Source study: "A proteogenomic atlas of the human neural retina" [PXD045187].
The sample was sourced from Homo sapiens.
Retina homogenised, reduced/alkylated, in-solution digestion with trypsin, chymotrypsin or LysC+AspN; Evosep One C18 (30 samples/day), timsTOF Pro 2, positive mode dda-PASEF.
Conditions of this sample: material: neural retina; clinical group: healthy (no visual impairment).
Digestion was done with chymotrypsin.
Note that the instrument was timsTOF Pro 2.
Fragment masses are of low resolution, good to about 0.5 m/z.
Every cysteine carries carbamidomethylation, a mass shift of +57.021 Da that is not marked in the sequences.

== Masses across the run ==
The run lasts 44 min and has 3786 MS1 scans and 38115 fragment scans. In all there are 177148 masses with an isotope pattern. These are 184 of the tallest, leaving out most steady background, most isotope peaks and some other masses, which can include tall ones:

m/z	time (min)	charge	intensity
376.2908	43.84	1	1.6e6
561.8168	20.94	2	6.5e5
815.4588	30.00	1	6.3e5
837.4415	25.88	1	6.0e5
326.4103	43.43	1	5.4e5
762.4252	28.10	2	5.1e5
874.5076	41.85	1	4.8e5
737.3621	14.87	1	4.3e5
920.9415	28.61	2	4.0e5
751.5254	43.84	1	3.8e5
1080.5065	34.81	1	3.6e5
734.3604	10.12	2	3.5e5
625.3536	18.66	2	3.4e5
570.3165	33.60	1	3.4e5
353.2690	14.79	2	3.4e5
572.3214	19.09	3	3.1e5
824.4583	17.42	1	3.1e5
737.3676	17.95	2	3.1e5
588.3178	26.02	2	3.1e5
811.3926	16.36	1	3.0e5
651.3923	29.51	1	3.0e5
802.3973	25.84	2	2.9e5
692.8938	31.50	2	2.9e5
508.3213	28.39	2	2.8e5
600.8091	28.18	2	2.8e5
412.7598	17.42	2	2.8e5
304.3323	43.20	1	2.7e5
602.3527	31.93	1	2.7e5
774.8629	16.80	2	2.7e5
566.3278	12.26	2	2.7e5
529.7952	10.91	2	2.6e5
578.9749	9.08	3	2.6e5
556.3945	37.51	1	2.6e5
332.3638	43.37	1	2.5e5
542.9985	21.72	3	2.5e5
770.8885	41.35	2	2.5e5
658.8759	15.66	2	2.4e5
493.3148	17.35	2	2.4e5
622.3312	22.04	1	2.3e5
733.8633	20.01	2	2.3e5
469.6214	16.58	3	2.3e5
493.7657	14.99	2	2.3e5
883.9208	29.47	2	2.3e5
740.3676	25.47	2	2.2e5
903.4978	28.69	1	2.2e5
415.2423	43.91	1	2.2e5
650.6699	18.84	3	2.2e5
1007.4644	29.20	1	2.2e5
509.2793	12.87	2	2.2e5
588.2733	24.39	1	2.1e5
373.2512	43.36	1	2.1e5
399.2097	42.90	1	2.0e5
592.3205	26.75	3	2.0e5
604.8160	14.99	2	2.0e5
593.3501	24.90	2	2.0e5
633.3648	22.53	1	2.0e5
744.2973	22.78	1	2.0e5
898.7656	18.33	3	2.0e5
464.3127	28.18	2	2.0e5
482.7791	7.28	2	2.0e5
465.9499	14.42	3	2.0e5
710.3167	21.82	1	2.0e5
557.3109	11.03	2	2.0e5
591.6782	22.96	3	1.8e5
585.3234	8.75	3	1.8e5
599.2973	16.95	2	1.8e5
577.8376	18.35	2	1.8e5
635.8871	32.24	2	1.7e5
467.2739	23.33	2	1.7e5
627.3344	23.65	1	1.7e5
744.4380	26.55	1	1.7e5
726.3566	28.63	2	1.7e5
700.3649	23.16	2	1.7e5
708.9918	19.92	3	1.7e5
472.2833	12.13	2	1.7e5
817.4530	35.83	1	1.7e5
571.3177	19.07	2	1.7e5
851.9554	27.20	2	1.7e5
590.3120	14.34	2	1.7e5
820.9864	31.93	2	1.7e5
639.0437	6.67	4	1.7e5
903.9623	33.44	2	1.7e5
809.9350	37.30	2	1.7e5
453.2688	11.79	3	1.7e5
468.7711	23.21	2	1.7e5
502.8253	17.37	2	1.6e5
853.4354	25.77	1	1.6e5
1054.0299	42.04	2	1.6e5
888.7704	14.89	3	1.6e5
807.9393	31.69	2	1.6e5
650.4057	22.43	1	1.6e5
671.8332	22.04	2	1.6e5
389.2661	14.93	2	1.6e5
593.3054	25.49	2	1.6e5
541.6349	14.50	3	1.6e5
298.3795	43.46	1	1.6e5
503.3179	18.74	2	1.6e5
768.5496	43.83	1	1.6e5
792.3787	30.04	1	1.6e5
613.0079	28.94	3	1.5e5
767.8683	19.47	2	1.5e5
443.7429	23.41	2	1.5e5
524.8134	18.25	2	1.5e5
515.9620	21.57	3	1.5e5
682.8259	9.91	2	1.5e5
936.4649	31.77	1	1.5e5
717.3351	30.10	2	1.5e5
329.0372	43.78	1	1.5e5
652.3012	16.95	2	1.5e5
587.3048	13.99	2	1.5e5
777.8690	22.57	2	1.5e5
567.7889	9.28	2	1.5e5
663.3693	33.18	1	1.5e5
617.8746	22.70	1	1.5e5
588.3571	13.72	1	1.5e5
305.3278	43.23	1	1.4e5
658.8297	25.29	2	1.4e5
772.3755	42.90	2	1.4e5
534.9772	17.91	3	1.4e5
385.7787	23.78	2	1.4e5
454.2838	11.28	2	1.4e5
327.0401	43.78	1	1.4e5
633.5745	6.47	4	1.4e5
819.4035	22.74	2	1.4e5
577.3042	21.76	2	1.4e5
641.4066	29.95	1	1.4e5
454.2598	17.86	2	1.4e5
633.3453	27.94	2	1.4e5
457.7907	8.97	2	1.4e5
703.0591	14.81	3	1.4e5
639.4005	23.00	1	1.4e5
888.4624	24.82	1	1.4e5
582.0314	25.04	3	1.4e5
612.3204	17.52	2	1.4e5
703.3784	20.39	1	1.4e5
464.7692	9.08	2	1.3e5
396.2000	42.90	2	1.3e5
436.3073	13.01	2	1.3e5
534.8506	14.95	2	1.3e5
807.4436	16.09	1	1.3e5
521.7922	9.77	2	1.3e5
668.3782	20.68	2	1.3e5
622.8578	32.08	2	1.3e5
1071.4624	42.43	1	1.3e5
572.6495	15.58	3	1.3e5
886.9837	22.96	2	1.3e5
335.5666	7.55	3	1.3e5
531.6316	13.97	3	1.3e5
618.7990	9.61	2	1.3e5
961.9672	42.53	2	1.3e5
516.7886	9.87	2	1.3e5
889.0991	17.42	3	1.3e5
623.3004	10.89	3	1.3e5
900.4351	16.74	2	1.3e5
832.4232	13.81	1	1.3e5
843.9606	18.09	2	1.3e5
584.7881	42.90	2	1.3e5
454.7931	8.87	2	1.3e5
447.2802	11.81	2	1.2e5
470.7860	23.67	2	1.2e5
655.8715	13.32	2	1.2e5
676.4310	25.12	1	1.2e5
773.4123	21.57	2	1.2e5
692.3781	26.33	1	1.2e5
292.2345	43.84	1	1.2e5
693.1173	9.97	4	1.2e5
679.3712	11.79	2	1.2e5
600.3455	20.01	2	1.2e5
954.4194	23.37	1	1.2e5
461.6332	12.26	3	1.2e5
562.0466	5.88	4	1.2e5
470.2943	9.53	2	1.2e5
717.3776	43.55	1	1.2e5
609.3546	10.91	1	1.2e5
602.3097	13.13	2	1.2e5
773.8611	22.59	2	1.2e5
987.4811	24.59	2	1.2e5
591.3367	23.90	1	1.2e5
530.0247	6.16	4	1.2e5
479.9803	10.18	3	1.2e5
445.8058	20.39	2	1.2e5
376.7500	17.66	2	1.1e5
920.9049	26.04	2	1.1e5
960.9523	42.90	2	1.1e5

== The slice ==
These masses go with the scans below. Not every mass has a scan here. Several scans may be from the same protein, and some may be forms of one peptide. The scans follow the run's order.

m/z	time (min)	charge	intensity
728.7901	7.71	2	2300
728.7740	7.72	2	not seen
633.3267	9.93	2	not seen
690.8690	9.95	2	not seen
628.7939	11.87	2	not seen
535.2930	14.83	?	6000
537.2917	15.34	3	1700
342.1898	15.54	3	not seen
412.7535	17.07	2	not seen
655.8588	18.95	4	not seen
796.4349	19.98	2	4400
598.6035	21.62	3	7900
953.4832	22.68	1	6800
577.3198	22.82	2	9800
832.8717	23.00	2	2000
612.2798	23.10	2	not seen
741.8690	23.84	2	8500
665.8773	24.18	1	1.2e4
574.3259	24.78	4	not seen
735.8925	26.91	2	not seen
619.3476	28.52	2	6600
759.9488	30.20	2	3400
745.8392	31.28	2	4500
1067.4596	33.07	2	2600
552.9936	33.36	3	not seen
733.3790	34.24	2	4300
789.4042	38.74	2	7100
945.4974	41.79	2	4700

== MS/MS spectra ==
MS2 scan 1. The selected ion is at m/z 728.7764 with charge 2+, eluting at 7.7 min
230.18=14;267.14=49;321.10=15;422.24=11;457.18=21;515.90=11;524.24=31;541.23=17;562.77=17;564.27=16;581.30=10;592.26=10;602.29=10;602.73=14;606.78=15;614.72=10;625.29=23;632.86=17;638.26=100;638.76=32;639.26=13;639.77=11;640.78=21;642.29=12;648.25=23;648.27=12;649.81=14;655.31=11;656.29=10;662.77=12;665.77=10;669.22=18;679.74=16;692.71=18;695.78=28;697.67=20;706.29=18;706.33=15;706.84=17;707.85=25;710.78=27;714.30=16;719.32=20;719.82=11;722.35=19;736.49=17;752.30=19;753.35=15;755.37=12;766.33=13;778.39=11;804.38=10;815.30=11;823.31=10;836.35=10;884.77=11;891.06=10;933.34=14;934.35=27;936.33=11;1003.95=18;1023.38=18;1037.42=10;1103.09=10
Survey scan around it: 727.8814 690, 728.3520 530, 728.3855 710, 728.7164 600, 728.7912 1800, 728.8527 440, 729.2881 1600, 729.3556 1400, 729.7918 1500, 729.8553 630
What it could be:
- HEAADTKSCCDY - 99%
From: Dihydropyrimidinase-related protein 1 (CRMP1, Q14194)
Peaks accounted for: 267.14 -> b2, 457.18 -> y3, 524.24 -> b5, 625.29 -> b6, 638.26 -> b11^2, 719.82 -> precursor-H2O^2, 815.30 -> y6-NH3, 823.31 -> b8-NH3, 933.34 -> y7

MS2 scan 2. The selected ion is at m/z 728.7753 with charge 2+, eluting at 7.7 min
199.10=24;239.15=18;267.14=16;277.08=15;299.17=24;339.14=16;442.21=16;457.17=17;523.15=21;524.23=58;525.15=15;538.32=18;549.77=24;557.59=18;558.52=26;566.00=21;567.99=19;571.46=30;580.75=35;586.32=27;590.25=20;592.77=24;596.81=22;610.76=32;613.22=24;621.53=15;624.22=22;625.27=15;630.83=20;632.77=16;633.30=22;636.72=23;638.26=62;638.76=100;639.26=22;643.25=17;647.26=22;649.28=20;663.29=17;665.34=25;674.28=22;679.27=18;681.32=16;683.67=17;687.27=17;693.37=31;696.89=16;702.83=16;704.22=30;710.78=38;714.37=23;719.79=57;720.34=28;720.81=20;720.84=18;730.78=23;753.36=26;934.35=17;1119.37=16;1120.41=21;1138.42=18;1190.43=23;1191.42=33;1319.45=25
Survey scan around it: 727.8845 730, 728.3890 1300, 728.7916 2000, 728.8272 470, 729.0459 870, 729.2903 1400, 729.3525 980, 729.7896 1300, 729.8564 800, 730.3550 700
Same precursor as scan 1 and at about the same time. The peaks in common include scan 1's b2, b5, b11^2 and y3.
What it could be:
- HEAADTKSCCDY - 99%
From: Dihydropyrimidinase-related protein 1 (CRMP1, Q14194)
Peaks accounted for: 239.15 -> a2, 267.14 -> b2, 457.17 -> y3, 524.23 -> b5, 525.15 -> b5 M+1, 580.75 -> b10^2, 638.26 -> b11^2, 704.22 -> y5, 719.79 -> precursor-H2O^2, 753.36 -> b7, 1119.37 -> y9, 1190.43 -> y10, 1319.45 -> y11

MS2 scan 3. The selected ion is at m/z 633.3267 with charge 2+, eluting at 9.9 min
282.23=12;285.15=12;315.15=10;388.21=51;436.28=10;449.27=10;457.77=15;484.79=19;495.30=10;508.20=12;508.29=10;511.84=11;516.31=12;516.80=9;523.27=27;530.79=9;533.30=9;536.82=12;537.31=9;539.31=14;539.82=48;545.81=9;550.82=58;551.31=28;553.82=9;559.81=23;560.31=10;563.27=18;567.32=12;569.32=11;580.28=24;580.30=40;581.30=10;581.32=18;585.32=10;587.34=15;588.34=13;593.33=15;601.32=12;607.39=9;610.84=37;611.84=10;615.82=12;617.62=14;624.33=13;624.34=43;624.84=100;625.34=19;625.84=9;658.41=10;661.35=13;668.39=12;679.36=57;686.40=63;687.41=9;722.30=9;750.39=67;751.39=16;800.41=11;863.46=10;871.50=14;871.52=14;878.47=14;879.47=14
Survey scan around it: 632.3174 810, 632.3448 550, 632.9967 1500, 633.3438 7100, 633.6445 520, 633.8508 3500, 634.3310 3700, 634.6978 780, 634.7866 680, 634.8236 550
What it could be:
- STAQKAVGKDNF - 99%
From: Dihydropyrimidinase-related protein 1 (CRMP1, Q14194)
Peaks accounted for: 388.21 -> b4, 516.31 -> b5, 523.27 -> y4, 539.31 -> y10^2, 550.82 -> b11^2, 563.27 -> y5-NH3, 569.32 -> b6-H2O, 580.30 -> y5, 581.30 -> y5 M+1, 587.34 -> b6, 624.34 -> precursor-H2O^2, 661.35 -> y6-H2O, 668.39 -> b7-H2O, 679.36 -> y6, 686.40 -> b7, 687.41 -> b7 M+1, 750.39 -> y7, 751.39 -> y7 M+1, 871.50 -> b9, 878.47 -> y8

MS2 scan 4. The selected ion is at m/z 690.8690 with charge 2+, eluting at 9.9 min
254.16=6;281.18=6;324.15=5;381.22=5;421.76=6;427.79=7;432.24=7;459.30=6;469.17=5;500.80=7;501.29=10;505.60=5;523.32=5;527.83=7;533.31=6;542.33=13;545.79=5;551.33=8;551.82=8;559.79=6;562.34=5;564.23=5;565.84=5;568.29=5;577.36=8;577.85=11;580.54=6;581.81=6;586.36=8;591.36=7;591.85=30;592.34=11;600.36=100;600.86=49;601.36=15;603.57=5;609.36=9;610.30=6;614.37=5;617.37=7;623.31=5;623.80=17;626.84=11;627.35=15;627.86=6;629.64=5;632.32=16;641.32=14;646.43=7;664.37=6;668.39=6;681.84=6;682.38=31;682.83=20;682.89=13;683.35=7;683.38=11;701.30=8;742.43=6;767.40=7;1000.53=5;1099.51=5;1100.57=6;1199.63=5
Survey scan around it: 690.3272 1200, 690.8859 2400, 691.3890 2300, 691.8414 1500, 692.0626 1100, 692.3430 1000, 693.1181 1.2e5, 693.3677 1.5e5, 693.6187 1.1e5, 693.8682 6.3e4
What it could be:
- KKEDIQKETVY - 99%
From: X-ray repair cross-complementing protein 5 (XRCC5, P13010)
Peaks accounted for: 281.18 -> y2, 501.29 -> b4, 586.36 -> a5, 600.36 -> b10^2, 614.37 -> b5, 626.84 -> y10^2, 682.83 -> precursor-NH3^2, 742.43 -> b6, 767.40 -> y6, 1100.57 -> b9, 1199.63 -> b10

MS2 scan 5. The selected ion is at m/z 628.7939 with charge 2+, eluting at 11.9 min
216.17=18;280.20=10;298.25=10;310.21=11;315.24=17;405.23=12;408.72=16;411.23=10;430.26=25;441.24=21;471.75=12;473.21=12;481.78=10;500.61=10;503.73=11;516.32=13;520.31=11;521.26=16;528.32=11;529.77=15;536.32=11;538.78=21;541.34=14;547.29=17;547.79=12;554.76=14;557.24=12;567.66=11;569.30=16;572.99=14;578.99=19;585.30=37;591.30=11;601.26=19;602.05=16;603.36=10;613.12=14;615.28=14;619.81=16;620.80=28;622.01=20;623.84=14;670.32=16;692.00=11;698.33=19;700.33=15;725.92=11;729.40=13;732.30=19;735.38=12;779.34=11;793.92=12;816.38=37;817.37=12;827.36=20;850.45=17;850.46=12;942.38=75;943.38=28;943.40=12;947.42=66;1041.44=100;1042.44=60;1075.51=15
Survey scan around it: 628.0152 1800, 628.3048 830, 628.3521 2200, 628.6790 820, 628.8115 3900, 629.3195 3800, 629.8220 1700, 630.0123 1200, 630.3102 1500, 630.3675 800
What it could be:
- SKVDEEQMKY - 99%
From: X-ray repair cross-complementing protein 5 (XRCC5, P13010)
Peaks accounted for: 216.17 -> b2, 298.25 -> b3-NH3, 310.21 -> y2, 315.24 -> b3, 430.26 -> b4, 441.24 -> y3, 471.75 -> y7^2, 521.26 -> y8^2, 541.34 -> b5-H2O, 569.30 -> y4, 585.30 -> y9^2, 619.81 -> precursor-H2O^2, 670.32 -> b6-H2O, 698.33 -> y5, 816.38 -> b7, 817.37 -> b7 M+1, 827.36 -> y6, 942.38 -> y7, 943.38 -> y7 M+1, 947.42 -> b8, 1041.44 -> y8, 1042.44 -> y8 M+1, 1075.51 -> b9

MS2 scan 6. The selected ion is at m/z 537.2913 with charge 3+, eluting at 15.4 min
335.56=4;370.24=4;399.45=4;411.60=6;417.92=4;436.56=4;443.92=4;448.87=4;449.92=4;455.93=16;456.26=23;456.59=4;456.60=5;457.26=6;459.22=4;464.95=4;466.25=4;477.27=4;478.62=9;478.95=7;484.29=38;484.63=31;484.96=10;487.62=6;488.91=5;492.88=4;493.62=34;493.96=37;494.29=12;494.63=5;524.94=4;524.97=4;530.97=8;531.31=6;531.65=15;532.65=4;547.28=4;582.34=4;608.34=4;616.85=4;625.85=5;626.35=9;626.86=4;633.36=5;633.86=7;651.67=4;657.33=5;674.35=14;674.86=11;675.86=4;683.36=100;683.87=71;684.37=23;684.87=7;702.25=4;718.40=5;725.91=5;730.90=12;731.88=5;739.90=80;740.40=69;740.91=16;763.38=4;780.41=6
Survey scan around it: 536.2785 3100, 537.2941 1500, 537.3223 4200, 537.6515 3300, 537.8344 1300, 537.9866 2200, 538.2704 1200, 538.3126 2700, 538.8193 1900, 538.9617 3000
What it could be: no confident match

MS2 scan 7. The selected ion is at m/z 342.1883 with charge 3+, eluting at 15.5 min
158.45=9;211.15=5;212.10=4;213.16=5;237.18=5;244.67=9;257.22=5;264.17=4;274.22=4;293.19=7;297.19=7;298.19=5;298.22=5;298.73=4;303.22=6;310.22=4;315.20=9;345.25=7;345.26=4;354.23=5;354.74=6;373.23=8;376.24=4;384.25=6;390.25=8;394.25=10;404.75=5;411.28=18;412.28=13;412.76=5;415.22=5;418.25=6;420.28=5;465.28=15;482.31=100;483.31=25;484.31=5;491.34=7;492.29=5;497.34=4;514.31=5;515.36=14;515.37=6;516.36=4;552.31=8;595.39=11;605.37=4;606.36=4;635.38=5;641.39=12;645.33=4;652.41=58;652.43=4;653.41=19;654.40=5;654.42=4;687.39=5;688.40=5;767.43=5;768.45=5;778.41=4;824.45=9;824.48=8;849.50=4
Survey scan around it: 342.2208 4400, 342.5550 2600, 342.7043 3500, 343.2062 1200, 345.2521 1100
What it could be:
- SIGDGIARVH - 99%
From: ATP synthase F(1) complex subunit alpha, mitochondrial (ATP5F1A, P25705)
Peaks accounted for: 237.18 -> y2-H2O, 373.23 -> b4, 384.25 -> y7^2, 394.25 -> y3-NH3, 411.28 -> y3, 412.76 -> y8^2, 465.28 -> y4-NH3, 482.31 -> y4, 483.31 -> y4 M+1, 595.39 -> y5, 652.41 -> y6, 767.43 -> y7, 824.45 -> y8

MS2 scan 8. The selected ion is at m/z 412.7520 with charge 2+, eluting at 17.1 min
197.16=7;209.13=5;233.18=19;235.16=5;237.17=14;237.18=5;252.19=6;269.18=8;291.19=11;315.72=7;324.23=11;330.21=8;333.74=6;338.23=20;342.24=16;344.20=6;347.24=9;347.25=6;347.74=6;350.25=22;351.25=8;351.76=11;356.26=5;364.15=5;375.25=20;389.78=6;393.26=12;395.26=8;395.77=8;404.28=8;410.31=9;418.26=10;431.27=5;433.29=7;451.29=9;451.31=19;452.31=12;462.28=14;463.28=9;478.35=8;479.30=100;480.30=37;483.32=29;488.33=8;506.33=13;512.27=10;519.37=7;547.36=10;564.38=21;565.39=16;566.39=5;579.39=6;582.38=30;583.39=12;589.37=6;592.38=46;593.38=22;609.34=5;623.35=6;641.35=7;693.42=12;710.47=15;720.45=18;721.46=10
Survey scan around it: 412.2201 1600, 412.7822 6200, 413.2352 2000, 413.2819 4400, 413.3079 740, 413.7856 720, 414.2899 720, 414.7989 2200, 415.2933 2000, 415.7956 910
What it could be:
- NKVHITL - 95%
From: Pterin-4-alpha-carbinolamine dehydratase (PCBD1, P61457)
Peaks accounted for: 233.18 -> y2, 324.23 -> b3-H2O, 342.24 -> b3, 451.31 -> a4, 462.28 -> b4-NH3, 479.30 -> b4, 480.30 -> b4 M+1, 483.32 -> y4, 564.38 -> y5-H2O or a5, 582.38 -> y5, 583.39 -> y5 M+1, 592.38 -> b5, 593.38 -> b5 M+1, 693.42 -> b6, 710.47 -> y6

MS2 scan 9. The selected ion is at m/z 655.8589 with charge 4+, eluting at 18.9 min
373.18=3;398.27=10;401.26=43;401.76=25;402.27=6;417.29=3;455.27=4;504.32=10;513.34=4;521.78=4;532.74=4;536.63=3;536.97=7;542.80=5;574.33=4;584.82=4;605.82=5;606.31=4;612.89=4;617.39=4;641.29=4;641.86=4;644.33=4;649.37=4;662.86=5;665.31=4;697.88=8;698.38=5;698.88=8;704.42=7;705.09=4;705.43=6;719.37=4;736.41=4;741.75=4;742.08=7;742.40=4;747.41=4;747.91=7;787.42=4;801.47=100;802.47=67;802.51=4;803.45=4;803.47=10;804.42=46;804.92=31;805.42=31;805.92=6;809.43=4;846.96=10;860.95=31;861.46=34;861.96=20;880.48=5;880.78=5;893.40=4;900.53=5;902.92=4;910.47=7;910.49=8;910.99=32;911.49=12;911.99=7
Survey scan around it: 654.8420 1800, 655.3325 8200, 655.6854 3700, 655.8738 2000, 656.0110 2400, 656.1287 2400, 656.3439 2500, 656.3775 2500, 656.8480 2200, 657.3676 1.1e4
What it could be:
- NVLAPKGASGTREDPNLVPSISNKR - 99%
From: Cytochrome c oxidase subunit 5B, mitochondrial (COX5B, P10606)
Peaks accounted for: 398.27 -> b4, 401.26 -> y7^2, 417.29 -> y3, 504.32 -> y4, 617.39 -> y5, 698.88 -> b14^2, 704.42 -> y6, 801.47 -> y7, 804.42 -> b16^2, 860.95 -> b17^2, 900.53 -> y8, 910.99 -> b18^2

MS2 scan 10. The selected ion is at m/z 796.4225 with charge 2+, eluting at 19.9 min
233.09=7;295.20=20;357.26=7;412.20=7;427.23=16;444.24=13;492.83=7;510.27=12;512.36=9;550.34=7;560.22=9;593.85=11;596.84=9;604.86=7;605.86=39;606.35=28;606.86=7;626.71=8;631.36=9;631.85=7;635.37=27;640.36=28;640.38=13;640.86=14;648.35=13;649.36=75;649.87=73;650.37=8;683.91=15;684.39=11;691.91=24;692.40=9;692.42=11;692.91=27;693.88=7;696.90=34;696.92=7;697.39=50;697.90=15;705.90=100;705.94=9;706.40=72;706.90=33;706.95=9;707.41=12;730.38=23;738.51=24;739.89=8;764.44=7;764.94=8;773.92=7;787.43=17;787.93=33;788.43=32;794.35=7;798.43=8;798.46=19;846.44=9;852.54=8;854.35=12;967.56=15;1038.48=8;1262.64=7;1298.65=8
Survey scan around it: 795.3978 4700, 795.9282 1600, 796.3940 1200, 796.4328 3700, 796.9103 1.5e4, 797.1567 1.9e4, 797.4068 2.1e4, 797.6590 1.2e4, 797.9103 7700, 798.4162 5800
What it could be:
- IKGGRIINDDQSLY - 99%
From: Dihydropyrimidinase-related protein 1 (CRMP1, Q14194)
Peaks accounted for: 295.20 -> y2, 510.27 -> y4, 512.36 -> b5, 605.86 -> b11^2, 649.36 -> b12^2, 705.90 -> b13^2, 738.51 -> b7, 739.89 -> y13^2, 787.43 -> precursor-H2O^2, 852.54 -> b8, 854.35 -> y7, 967.56 -> b9 or y8

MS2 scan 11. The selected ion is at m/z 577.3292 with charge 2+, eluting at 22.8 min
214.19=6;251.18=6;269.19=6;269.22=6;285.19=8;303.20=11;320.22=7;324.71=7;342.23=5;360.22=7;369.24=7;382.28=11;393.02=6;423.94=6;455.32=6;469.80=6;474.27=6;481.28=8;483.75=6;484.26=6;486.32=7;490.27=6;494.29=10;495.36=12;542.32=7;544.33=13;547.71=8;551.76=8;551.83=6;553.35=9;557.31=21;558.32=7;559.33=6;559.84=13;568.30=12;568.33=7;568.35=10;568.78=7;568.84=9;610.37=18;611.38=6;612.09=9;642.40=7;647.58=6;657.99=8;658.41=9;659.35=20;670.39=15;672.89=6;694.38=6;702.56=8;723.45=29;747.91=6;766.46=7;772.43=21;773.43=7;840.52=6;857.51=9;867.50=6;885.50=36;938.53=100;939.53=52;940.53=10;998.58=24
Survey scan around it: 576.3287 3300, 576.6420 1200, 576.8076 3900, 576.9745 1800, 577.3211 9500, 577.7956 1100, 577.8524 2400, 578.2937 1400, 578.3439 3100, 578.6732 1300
What it could be:
- SKSQLDIIIH - 99%
From: X-ray repair cross-complementing protein 5 (XRCC5, P13010)
Peaks accounted for: 251.18 -> y2-H2O, 269.22 -> y2, 285.19 -> b3-H2O, 303.20 -> b3, 382.28 -> y3, 469.80 -> y8^2, 495.36 -> y4, 544.33 -> b5, 568.30 -> precursor-H2O^2, 610.37 -> y5, 611.38 -> y5 M+1, 642.40 -> b6-NH3, 659.35 -> b6, 723.45 -> y6, 772.43 -> b7, 773.43 -> b7 M+1, 857.51 -> a8, 867.50 -> b8-H2O, 885.50 -> b8, 938.53 -> y8, 939.53 -> y8 M+1, 998.58 -> b9

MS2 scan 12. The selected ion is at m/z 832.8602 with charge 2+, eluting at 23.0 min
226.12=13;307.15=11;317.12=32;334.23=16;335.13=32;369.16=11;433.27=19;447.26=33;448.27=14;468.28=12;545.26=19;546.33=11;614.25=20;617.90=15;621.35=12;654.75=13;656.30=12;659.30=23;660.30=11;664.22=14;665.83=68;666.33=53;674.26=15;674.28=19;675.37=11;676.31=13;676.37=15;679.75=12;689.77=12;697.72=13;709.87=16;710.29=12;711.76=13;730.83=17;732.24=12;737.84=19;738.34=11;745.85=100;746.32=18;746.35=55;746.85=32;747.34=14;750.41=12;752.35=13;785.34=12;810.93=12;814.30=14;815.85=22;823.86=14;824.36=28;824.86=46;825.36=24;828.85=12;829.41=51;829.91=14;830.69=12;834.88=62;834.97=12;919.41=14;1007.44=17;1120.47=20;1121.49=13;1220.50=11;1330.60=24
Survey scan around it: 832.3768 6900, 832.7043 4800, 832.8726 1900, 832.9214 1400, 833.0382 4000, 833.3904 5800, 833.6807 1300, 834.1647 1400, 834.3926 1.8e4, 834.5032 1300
What it could be:
- SSCPLNSDEEVNKW - 99%
From: Ester hydrolase C11orf54 (C11orf54, Q9H0W9)
Peaks accounted for: 307.15 -> a3, 317.12 -> b3-H2O, 335.13 -> b3, 447.26 -> y3, 448.27 -> y3 M+1, 545.26 -> b5, 546.33 -> y4, 659.30 -> b6, 660.30 -> b6 M+1, 665.83 -> y11^2, 675.37 -> y5, 745.85 -> y12^2, 746.35 -> b7, 823.86 -> precursor-H2O^2, 919.41 -> y7, 1120.47 -> y9, 1121.49 -> y9 M+1, 1330.60 -> y11

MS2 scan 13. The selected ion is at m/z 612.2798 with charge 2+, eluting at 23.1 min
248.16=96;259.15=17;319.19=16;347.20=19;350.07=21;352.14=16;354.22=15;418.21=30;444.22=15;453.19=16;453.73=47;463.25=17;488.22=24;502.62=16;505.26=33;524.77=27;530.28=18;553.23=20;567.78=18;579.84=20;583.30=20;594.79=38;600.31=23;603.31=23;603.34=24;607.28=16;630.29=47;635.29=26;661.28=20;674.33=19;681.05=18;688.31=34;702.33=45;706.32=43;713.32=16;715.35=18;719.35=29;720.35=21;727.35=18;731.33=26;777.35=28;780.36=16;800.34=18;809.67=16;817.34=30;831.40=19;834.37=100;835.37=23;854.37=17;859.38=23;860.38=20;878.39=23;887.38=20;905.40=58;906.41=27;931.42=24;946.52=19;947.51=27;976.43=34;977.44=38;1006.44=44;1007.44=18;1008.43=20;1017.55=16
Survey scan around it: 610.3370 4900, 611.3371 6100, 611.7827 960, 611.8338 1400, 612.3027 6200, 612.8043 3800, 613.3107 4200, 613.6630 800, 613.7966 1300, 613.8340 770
What it could be:
- AQFGSDLDAATQ - 90%
From: ATP synthase F(1) complex subunit alpha, mitochondrial (ATP5F1A, P25705)
Peaks accounted for: 248.16 -> y2, 319.19 -> y3 or a3, 347.20 -> b3, 463.25 -> a5, 488.22 -> y5-NH3, 505.26 -> y5, 600.31 -> y6-H2O, 603.34 -> precursor-H2O^2, 702.33 -> b7-NH3, 715.35 -> y7-H2O, 719.35 -> b7, 817.34 -> b8-NH3, 834.37 -> b8, 835.37 -> b8 M+1, 859.38 -> y9-H2O, 887.38 -> b9-H2O, 905.40 -> b9, 906.41 -> b9 M+1, 976.43 -> b10

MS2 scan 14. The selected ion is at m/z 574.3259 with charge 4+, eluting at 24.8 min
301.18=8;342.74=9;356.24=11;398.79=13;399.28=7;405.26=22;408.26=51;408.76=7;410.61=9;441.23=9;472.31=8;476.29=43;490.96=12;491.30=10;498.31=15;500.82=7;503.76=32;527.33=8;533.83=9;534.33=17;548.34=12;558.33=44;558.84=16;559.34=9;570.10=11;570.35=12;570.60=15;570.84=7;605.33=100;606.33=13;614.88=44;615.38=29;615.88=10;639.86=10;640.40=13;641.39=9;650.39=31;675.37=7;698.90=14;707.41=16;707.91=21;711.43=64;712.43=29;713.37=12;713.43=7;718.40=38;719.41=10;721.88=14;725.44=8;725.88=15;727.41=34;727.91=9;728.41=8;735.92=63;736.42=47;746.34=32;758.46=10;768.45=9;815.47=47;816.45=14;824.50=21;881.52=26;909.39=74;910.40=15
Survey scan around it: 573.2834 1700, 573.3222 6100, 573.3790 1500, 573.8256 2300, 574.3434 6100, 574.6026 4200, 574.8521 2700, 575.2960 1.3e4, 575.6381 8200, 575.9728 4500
What it could be:
- LGRVVDALGNAIDGKGPIGSKTR - 99%
From: ATP synthase F(1) complex subunit alpha, mitochondrial (ATP5F1A, P25705)
Peaks accounted for: 356.24 -> b7^2, 408.26 -> y8^2 or b4-H2O, 441.23 -> b9^2, 472.31 -> y9^2 or y14^3, 491.30 -> y4, 498.31 -> b10^2, 500.82 -> y10^2, 533.83 -> b11^2, 548.34 -> y5, 558.33 -> y11^2, 570.10 -> precursor-H2O^4, 614.88 -> y12^2, 640.40 -> b6, 650.39 -> y13^2, 711.43 -> b7, 712.43 -> b7 M+1, 735.92 -> y15^2, 758.46 -> y7, 815.47 -> y8, 816.45 -> y8 M+1, 824.50 -> b8, 881.52 -> b9

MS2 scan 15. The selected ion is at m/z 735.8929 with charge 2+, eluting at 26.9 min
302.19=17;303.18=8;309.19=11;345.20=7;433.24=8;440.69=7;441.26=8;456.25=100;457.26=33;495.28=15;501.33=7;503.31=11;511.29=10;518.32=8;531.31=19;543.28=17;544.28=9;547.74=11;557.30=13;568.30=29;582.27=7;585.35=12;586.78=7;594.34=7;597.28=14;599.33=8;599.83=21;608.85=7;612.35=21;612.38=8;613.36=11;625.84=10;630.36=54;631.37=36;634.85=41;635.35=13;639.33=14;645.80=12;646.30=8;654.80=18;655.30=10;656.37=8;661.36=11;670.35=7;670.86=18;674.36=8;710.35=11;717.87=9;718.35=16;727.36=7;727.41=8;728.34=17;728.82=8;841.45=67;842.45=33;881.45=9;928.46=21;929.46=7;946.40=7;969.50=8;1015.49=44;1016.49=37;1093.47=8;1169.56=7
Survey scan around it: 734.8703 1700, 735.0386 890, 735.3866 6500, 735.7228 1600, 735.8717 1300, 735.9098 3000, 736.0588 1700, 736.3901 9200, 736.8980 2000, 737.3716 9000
What it could be:
- ESKSVVPGGGAVEAAL - 99%
From: T-complex protein 1 subunit alpha (TCP1, P17987)
Peaks accounted for: 345.20 -> b3, 503.31 -> a5, 531.31 -> b5, 599.33 -> b13^2, 612.35 -> b6-H2O or y7-H2O, 630.36 -> y7 or b6, 634.85 -> b14^2, 710.35 -> b7-NH3, 727.41 -> b7, 841.45 -> y10, 842.45 -> y10 M+1, 881.45 -> b10-NH3, 969.50 -> b11, 1169.56 -> a13

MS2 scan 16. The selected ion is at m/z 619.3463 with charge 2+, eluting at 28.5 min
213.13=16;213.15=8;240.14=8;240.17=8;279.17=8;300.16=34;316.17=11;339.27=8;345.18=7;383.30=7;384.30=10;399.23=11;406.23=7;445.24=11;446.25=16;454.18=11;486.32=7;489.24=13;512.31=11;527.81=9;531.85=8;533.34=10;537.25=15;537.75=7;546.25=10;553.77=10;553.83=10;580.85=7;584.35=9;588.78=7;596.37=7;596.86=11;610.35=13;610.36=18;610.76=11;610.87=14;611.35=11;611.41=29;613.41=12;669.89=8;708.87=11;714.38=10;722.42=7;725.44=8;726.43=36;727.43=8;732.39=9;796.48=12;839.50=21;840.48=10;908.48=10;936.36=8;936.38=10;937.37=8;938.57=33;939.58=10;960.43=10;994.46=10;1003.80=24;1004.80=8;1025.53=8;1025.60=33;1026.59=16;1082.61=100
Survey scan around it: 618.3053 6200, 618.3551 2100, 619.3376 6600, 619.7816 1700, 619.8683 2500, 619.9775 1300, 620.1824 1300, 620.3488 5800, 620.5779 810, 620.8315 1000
What it could be:
- LLRIDDIVSGH - 99%
From: T-complex protein 1 subunit gamma (CCT3, P49368)
Peaks accounted for: 213.13 -> y2, 300.16 -> y3, 383.30 -> b3, 399.23 -> y4, 512.31 -> y5, 610.36 -> precursor-H2O^2, 611.41 -> b5, 726.43 -> b6, 727.43 -> b6 M+1, 839.50 -> b7, 840.48 -> b7 M+1, 938.57 -> b8, 939.58 -> b8 M+1, 994.46 -> y9-NH3, 1025.60 -> b9, 1026.59 -> b9 M+1, 1082.61 -> b10

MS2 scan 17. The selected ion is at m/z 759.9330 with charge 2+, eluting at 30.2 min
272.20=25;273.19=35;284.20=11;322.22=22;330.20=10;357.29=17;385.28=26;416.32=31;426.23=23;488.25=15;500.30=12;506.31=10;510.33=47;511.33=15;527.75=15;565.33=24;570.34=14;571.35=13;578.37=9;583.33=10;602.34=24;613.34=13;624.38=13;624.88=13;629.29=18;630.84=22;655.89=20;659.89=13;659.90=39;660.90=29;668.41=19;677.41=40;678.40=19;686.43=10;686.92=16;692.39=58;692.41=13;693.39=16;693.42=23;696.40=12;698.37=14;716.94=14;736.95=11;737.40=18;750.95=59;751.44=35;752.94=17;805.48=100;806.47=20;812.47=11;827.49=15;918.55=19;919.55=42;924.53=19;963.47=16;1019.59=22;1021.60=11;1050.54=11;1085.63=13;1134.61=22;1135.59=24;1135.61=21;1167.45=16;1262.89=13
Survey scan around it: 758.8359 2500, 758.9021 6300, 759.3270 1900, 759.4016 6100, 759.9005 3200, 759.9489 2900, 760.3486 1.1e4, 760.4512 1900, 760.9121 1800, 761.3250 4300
What it could be:
- SIAIDTIINQKRF - 99%
From: ATP synthase F(1) complex subunit alpha, mitochondrial (ATP5F1A, P25705)
Peaks accounted for: 272.20 -> b3, 322.22 -> y2, 357.29 -> a4, 385.28 -> b4, 500.30 -> b5, 510.33 -> y8^2, 578.37 -> y4, 583.33 -> b6-H2O, 624.38 -> y10^2, 659.90 -> y11^2, 677.41 -> b12^2, 686.43 -> a7, 692.39 -> y5, 696.40 -> b7-H2O, 750.95 -> precursor-H2O^2, 805.48 -> y6, 806.47 -> y6 M+1, 827.49 -> b8, 918.55 -> y7, 924.53 -> b9-NH3, 1019.59 -> y8, 1134.61 -> y9

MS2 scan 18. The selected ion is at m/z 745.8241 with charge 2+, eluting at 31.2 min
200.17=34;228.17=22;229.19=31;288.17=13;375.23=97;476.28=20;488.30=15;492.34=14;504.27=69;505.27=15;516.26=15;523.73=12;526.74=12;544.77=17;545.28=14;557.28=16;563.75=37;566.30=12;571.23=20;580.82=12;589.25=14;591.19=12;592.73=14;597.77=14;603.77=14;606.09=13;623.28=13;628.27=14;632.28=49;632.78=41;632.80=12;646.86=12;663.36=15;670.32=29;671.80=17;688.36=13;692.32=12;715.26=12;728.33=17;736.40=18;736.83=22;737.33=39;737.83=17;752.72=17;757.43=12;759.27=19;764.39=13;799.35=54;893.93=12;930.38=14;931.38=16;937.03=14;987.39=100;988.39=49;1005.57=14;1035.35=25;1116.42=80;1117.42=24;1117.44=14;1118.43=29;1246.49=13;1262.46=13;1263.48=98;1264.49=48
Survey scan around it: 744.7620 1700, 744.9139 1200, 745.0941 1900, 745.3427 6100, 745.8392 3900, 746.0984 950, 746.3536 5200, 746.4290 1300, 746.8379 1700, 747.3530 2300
What it could be:
- NIFEGMECHGSPL - 99%
From: Dihydropyrimidinase-related protein 1 (CRMP1, Q14194)
Peaks accounted for: 200.17 -> a2, 228.17 -> b2, 229.19 -> y2, 375.23 -> b3, 476.28 -> a4, 504.27 -> b4, 505.27 -> b4 M+1, 632.28 -> y11^2, 670.32 -> y6, 692.32 -> b6, 736.83 -> precursor-H2O^2, 799.35 -> y7, 930.38 -> y8, 987.39 -> y9, 988.39 -> y9 M+1, 1116.42 -> y10, 1117.42 -> y10 M+1, 1118.43 -> b9, 1262.46 -> b11, 1263.48 -> y11, 1264.49 -> y11 M+1

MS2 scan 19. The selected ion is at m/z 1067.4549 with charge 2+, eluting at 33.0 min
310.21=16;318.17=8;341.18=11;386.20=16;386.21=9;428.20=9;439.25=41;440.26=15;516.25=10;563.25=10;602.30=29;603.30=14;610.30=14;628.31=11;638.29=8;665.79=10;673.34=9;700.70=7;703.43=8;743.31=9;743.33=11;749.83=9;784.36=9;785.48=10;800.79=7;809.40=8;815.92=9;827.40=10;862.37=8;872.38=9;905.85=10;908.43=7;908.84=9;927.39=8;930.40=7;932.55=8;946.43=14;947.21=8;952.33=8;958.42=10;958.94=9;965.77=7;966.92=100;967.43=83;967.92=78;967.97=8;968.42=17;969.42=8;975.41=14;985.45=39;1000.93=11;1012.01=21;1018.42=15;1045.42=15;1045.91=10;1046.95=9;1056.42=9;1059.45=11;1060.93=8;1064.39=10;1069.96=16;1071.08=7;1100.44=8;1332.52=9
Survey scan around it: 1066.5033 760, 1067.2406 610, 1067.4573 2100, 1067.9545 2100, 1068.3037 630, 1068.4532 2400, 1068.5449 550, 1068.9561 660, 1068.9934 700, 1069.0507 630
What it could be:
- SNPSELDELMSEEAYEKY - 99%
From: Glycine cleavage system H protein, mitochondrial (GCSH, P23434)
Peaks accounted for: 310.21 -> y2, 386.20 -> b4, 439.25 -> y3, 440.26 -> y3 M+1, 602.30 -> y4, 603.30 -> y4 M+1, 610.30 -> b6-H2O, 628.31 -> b6, 673.34 -> y5, 743.33 -> b7, 784.36 -> y6-H2O, 872.38 -> b8, 966.92 -> y16^2, 985.45 -> b9, 1018.42 -> y8, 1332.52 -> b12

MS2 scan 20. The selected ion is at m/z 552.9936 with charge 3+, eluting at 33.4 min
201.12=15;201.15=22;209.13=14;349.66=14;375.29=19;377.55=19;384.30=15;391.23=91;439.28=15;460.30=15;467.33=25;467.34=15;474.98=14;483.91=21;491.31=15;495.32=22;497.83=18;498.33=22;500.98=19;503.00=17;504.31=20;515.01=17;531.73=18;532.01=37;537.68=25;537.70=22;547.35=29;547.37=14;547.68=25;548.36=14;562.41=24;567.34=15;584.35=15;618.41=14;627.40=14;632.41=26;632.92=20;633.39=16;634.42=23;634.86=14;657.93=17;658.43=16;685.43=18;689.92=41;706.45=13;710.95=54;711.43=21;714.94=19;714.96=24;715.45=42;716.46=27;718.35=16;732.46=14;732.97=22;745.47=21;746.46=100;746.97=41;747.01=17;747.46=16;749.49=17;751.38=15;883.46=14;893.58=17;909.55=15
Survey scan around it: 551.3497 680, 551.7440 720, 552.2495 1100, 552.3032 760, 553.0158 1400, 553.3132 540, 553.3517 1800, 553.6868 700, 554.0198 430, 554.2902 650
What it could be:
- DLNKIAKEIKLPGAF - 99%
From: Ester hydrolase C11orf54 (C11orf54, Q9H0W9)
Peaks accounted for: 201.15 -> a2, 391.23 -> y4, 504.31 -> y5, 537.68 -> y10^2, 547.35 -> precursor-H2O^3, 567.34 -> b5-NH3, 584.35 -> b5, 632.41 -> y6, 657.93 -> y12^2, 710.95 -> b13^2, 714.96 -> y13^2, 745.47 -> y7, 746.46 -> b14^2

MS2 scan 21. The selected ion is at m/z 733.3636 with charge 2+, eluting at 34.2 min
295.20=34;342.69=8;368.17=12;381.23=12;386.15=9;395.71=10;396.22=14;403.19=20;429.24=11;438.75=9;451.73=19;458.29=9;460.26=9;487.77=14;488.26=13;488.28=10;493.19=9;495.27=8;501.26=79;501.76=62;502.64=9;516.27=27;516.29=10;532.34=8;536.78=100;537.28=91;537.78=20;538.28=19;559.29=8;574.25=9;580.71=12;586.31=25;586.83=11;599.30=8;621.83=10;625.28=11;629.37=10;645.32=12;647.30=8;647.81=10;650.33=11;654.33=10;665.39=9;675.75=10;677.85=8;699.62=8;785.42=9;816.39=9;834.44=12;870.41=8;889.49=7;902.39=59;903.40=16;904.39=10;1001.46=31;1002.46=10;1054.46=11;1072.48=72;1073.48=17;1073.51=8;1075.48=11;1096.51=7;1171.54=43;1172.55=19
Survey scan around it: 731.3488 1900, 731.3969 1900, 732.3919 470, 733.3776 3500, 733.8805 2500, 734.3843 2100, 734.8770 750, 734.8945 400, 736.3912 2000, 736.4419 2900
What it could be:
- SPM(+15.99)AIEEQVAVIY - 98%
From: ATP synthase F(1) complex subunit alpha, mitochondrial (ATP5F1A, P25705)
Peaks accounted for: 295.20 -> y2, 403.19 -> b4, 488.26 -> a5, 516.27 -> b5, 645.32 -> b6, 902.39 -> b8, 903.40 -> b8 M+1, 1001.46 -> b9, 1002.46 -> b9 M+1, 1054.46 -> b10-H2O, 1072.48 -> b10, 1073.48 -> b10 M+1, 1171.54 -> b11, 1172.55 -> b11 M+1

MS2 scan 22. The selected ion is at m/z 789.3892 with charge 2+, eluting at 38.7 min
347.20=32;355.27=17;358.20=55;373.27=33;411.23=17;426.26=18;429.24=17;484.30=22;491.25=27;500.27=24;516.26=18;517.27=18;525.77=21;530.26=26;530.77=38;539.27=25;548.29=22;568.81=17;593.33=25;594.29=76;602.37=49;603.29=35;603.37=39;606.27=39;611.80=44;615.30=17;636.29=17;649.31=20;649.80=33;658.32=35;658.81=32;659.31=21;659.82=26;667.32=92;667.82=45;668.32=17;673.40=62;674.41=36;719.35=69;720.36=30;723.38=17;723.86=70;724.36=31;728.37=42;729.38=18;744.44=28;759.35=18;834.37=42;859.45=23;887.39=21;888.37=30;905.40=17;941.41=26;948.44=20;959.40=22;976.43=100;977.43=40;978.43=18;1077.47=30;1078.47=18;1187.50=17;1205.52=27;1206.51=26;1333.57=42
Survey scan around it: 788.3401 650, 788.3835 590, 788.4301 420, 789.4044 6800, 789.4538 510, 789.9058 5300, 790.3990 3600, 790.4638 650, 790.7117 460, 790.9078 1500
Relative to scan 13, this peptide measures about 354.22 Da heavier. Shared peaks include that scan's b3, b7, b8, b9 and b10. Shifted by that mass: scan 13's y2 to 602.37 (y5 here), y5 to 859.45 (y8 here).
What it could be:
- AQFGSDLDAATQQLL - 99%
From: ATP synthase F(1) complex subunit alpha, mitochondrial (ATP5F1A, P25705)
Peaks accounted for: 347.20 -> b3, 355.27 -> y3-H2O, 373.27 -> y3, 484.30 -> y4-NH3, 491.25 -> b5, 602.37 -> y5, 606.27 -> b6, 673.40 -> y6, 719.35 -> b7, 720.36 -> b7 M+1, 744.44 -> y7, 834.37 -> b8, 859.45 -> y8, 887.39 -> b9-H2O, 888.37 -> b9-NH3, 905.40 -> b9, 948.44 -> a10, 959.40 -> b10-NH3, 976.43 -> b10, 977.43 -> b10 M+1, 1077.47 -> b11, 1078.47 -> b11 M+1, 1187.50 -> b12-H2O, 1205.52 -> b12, 1333.57 -> b13

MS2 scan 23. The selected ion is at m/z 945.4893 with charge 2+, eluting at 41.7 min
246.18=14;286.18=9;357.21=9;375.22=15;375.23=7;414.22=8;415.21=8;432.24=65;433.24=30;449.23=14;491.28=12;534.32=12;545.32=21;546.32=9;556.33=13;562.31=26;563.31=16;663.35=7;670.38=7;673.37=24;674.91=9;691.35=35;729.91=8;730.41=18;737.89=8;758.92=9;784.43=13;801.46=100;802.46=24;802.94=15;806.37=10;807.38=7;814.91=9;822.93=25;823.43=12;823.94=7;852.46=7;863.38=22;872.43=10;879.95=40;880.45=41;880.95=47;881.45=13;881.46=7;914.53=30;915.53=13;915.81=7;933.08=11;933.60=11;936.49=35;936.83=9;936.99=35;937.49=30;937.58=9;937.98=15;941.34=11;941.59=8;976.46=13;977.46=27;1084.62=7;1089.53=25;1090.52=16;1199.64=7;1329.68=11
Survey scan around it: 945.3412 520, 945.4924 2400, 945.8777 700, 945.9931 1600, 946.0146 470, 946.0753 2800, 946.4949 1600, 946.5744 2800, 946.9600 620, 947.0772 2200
What it could be:
- ADVYLEDGLIKQIGENL - 99%
From: Dihydropyrimidinase-related protein 1 (CRMP1, Q14194)
Peaks accounted for: 246.18 -> y2, 286.18 -> b3, 357.21 -> y3-H2O, 375.22 -> y3, 414.22 -> y4-H2O, 432.24 -> y4, 449.23 -> b4, 534.32 -> a5, 545.32 -> y5, 546.32 -> y5 M+1, 562.31 -> b5, 663.35 -> a6, 673.37 -> y6 or b6-H2O, 691.35 -> b6, 729.91 -> b13^2, 784.43 -> y7-NH3, 801.46 -> y7, 802.46 -> y7 M+1, 802.94 -> y14^2, 806.37 -> b7, 822.93 -> b15^2, 852.46 -> y15^2, 863.38 -> b8, 879.95 -> b16^2, 914.53 -> y8, 915.53 -> y8 M+1, 936.99 -> precursor-H2O^2, 976.46 -> b9, 1084.62 -> y10, 1089.53 -> b10, 1090.52 -> b10 M+1

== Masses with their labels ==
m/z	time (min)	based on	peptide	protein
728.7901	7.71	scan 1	HEAADTKSCCDY	CRMP1
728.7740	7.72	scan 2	HEAADTKSCCDY	CRMP1
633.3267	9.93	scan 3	STAQKAVGKDNF	CRMP1
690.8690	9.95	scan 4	KKEDIQKETVY	XRCC5
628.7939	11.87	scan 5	SKVDEEQMKY	XRCC5
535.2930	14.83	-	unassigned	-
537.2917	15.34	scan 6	unassigned	-
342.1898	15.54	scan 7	SIGDGIARVH	ATP5F1A
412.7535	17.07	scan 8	NKVHITL	PCBD1
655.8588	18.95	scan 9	NVLAPKGASGTREDPNLVPSISNKR	COX5B
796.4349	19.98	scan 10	IKGGRIINDDQSLY	CRMP1
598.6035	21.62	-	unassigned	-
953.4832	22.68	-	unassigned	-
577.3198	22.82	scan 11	SKSQLDIIIH	XRCC5
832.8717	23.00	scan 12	SSCPLNSDEEVNKW	C11orf54
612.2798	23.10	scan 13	AQFGSDLDAATQ	ATP5F1A
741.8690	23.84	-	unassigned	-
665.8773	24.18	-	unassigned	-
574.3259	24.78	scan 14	LGRVVDALGNAIDGKGPIGSKTR	ATP5F1A
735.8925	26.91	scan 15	ESKSVVPGGGAVEAAL	TCP1
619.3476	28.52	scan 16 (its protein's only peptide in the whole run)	LLRIDDIVSGH	CCT3 (rests on one peptide)
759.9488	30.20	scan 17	SIAIDTIINQKRF	ATP5F1A
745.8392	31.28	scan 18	NIFEGMECHGSPL	CRMP1
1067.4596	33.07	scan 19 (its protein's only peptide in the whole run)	SNPSELDELMSEEAYEKY	GCSH (rests on one peptide)
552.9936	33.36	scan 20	DLNKIAKEIKLPGAF	C11orf54
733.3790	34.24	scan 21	SPM(+15.99)AIEEQVAVIY	ATP5F1A
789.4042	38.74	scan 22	AQFGSDLDAATQQLL	ATP5F1A
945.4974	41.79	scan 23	ADVYLEDGLIKQIGENL	CRMP1

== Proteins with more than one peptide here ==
- Scans 1, 2, 3, 10, 18 and 23: 5 peptides of Dihydropyrimidinase-related protein 1 (CRMP1, Q14194). These scans cover residues 19-49, 124-135, 337-348 and 432-444 of its 572 residues.
- Scans 4, 5 and 11: 3 peptides of X-ray repair cross-complementing protein 5 (XRCC5, P13010). These scans cover residues 143-152, 285-295 and 324-333 of its 732 residues.
- Scans 7, 13, 14, 17, 21 and 22: 6 peptides of ATP synthase F(1) complex subunit alpha, mitochondrial (ATP5F1A, P25705). These scans cover residues 76-85, 147-169, 220-232, 447-461 and 477-489 of its 553 residues.
- Scans 12 and 20: 2 peptides of Ester hydrolase C11orf54 (C11orf54, Q9H0W9). These scans cover residues 79-93 and 224-237 of its 315 residues.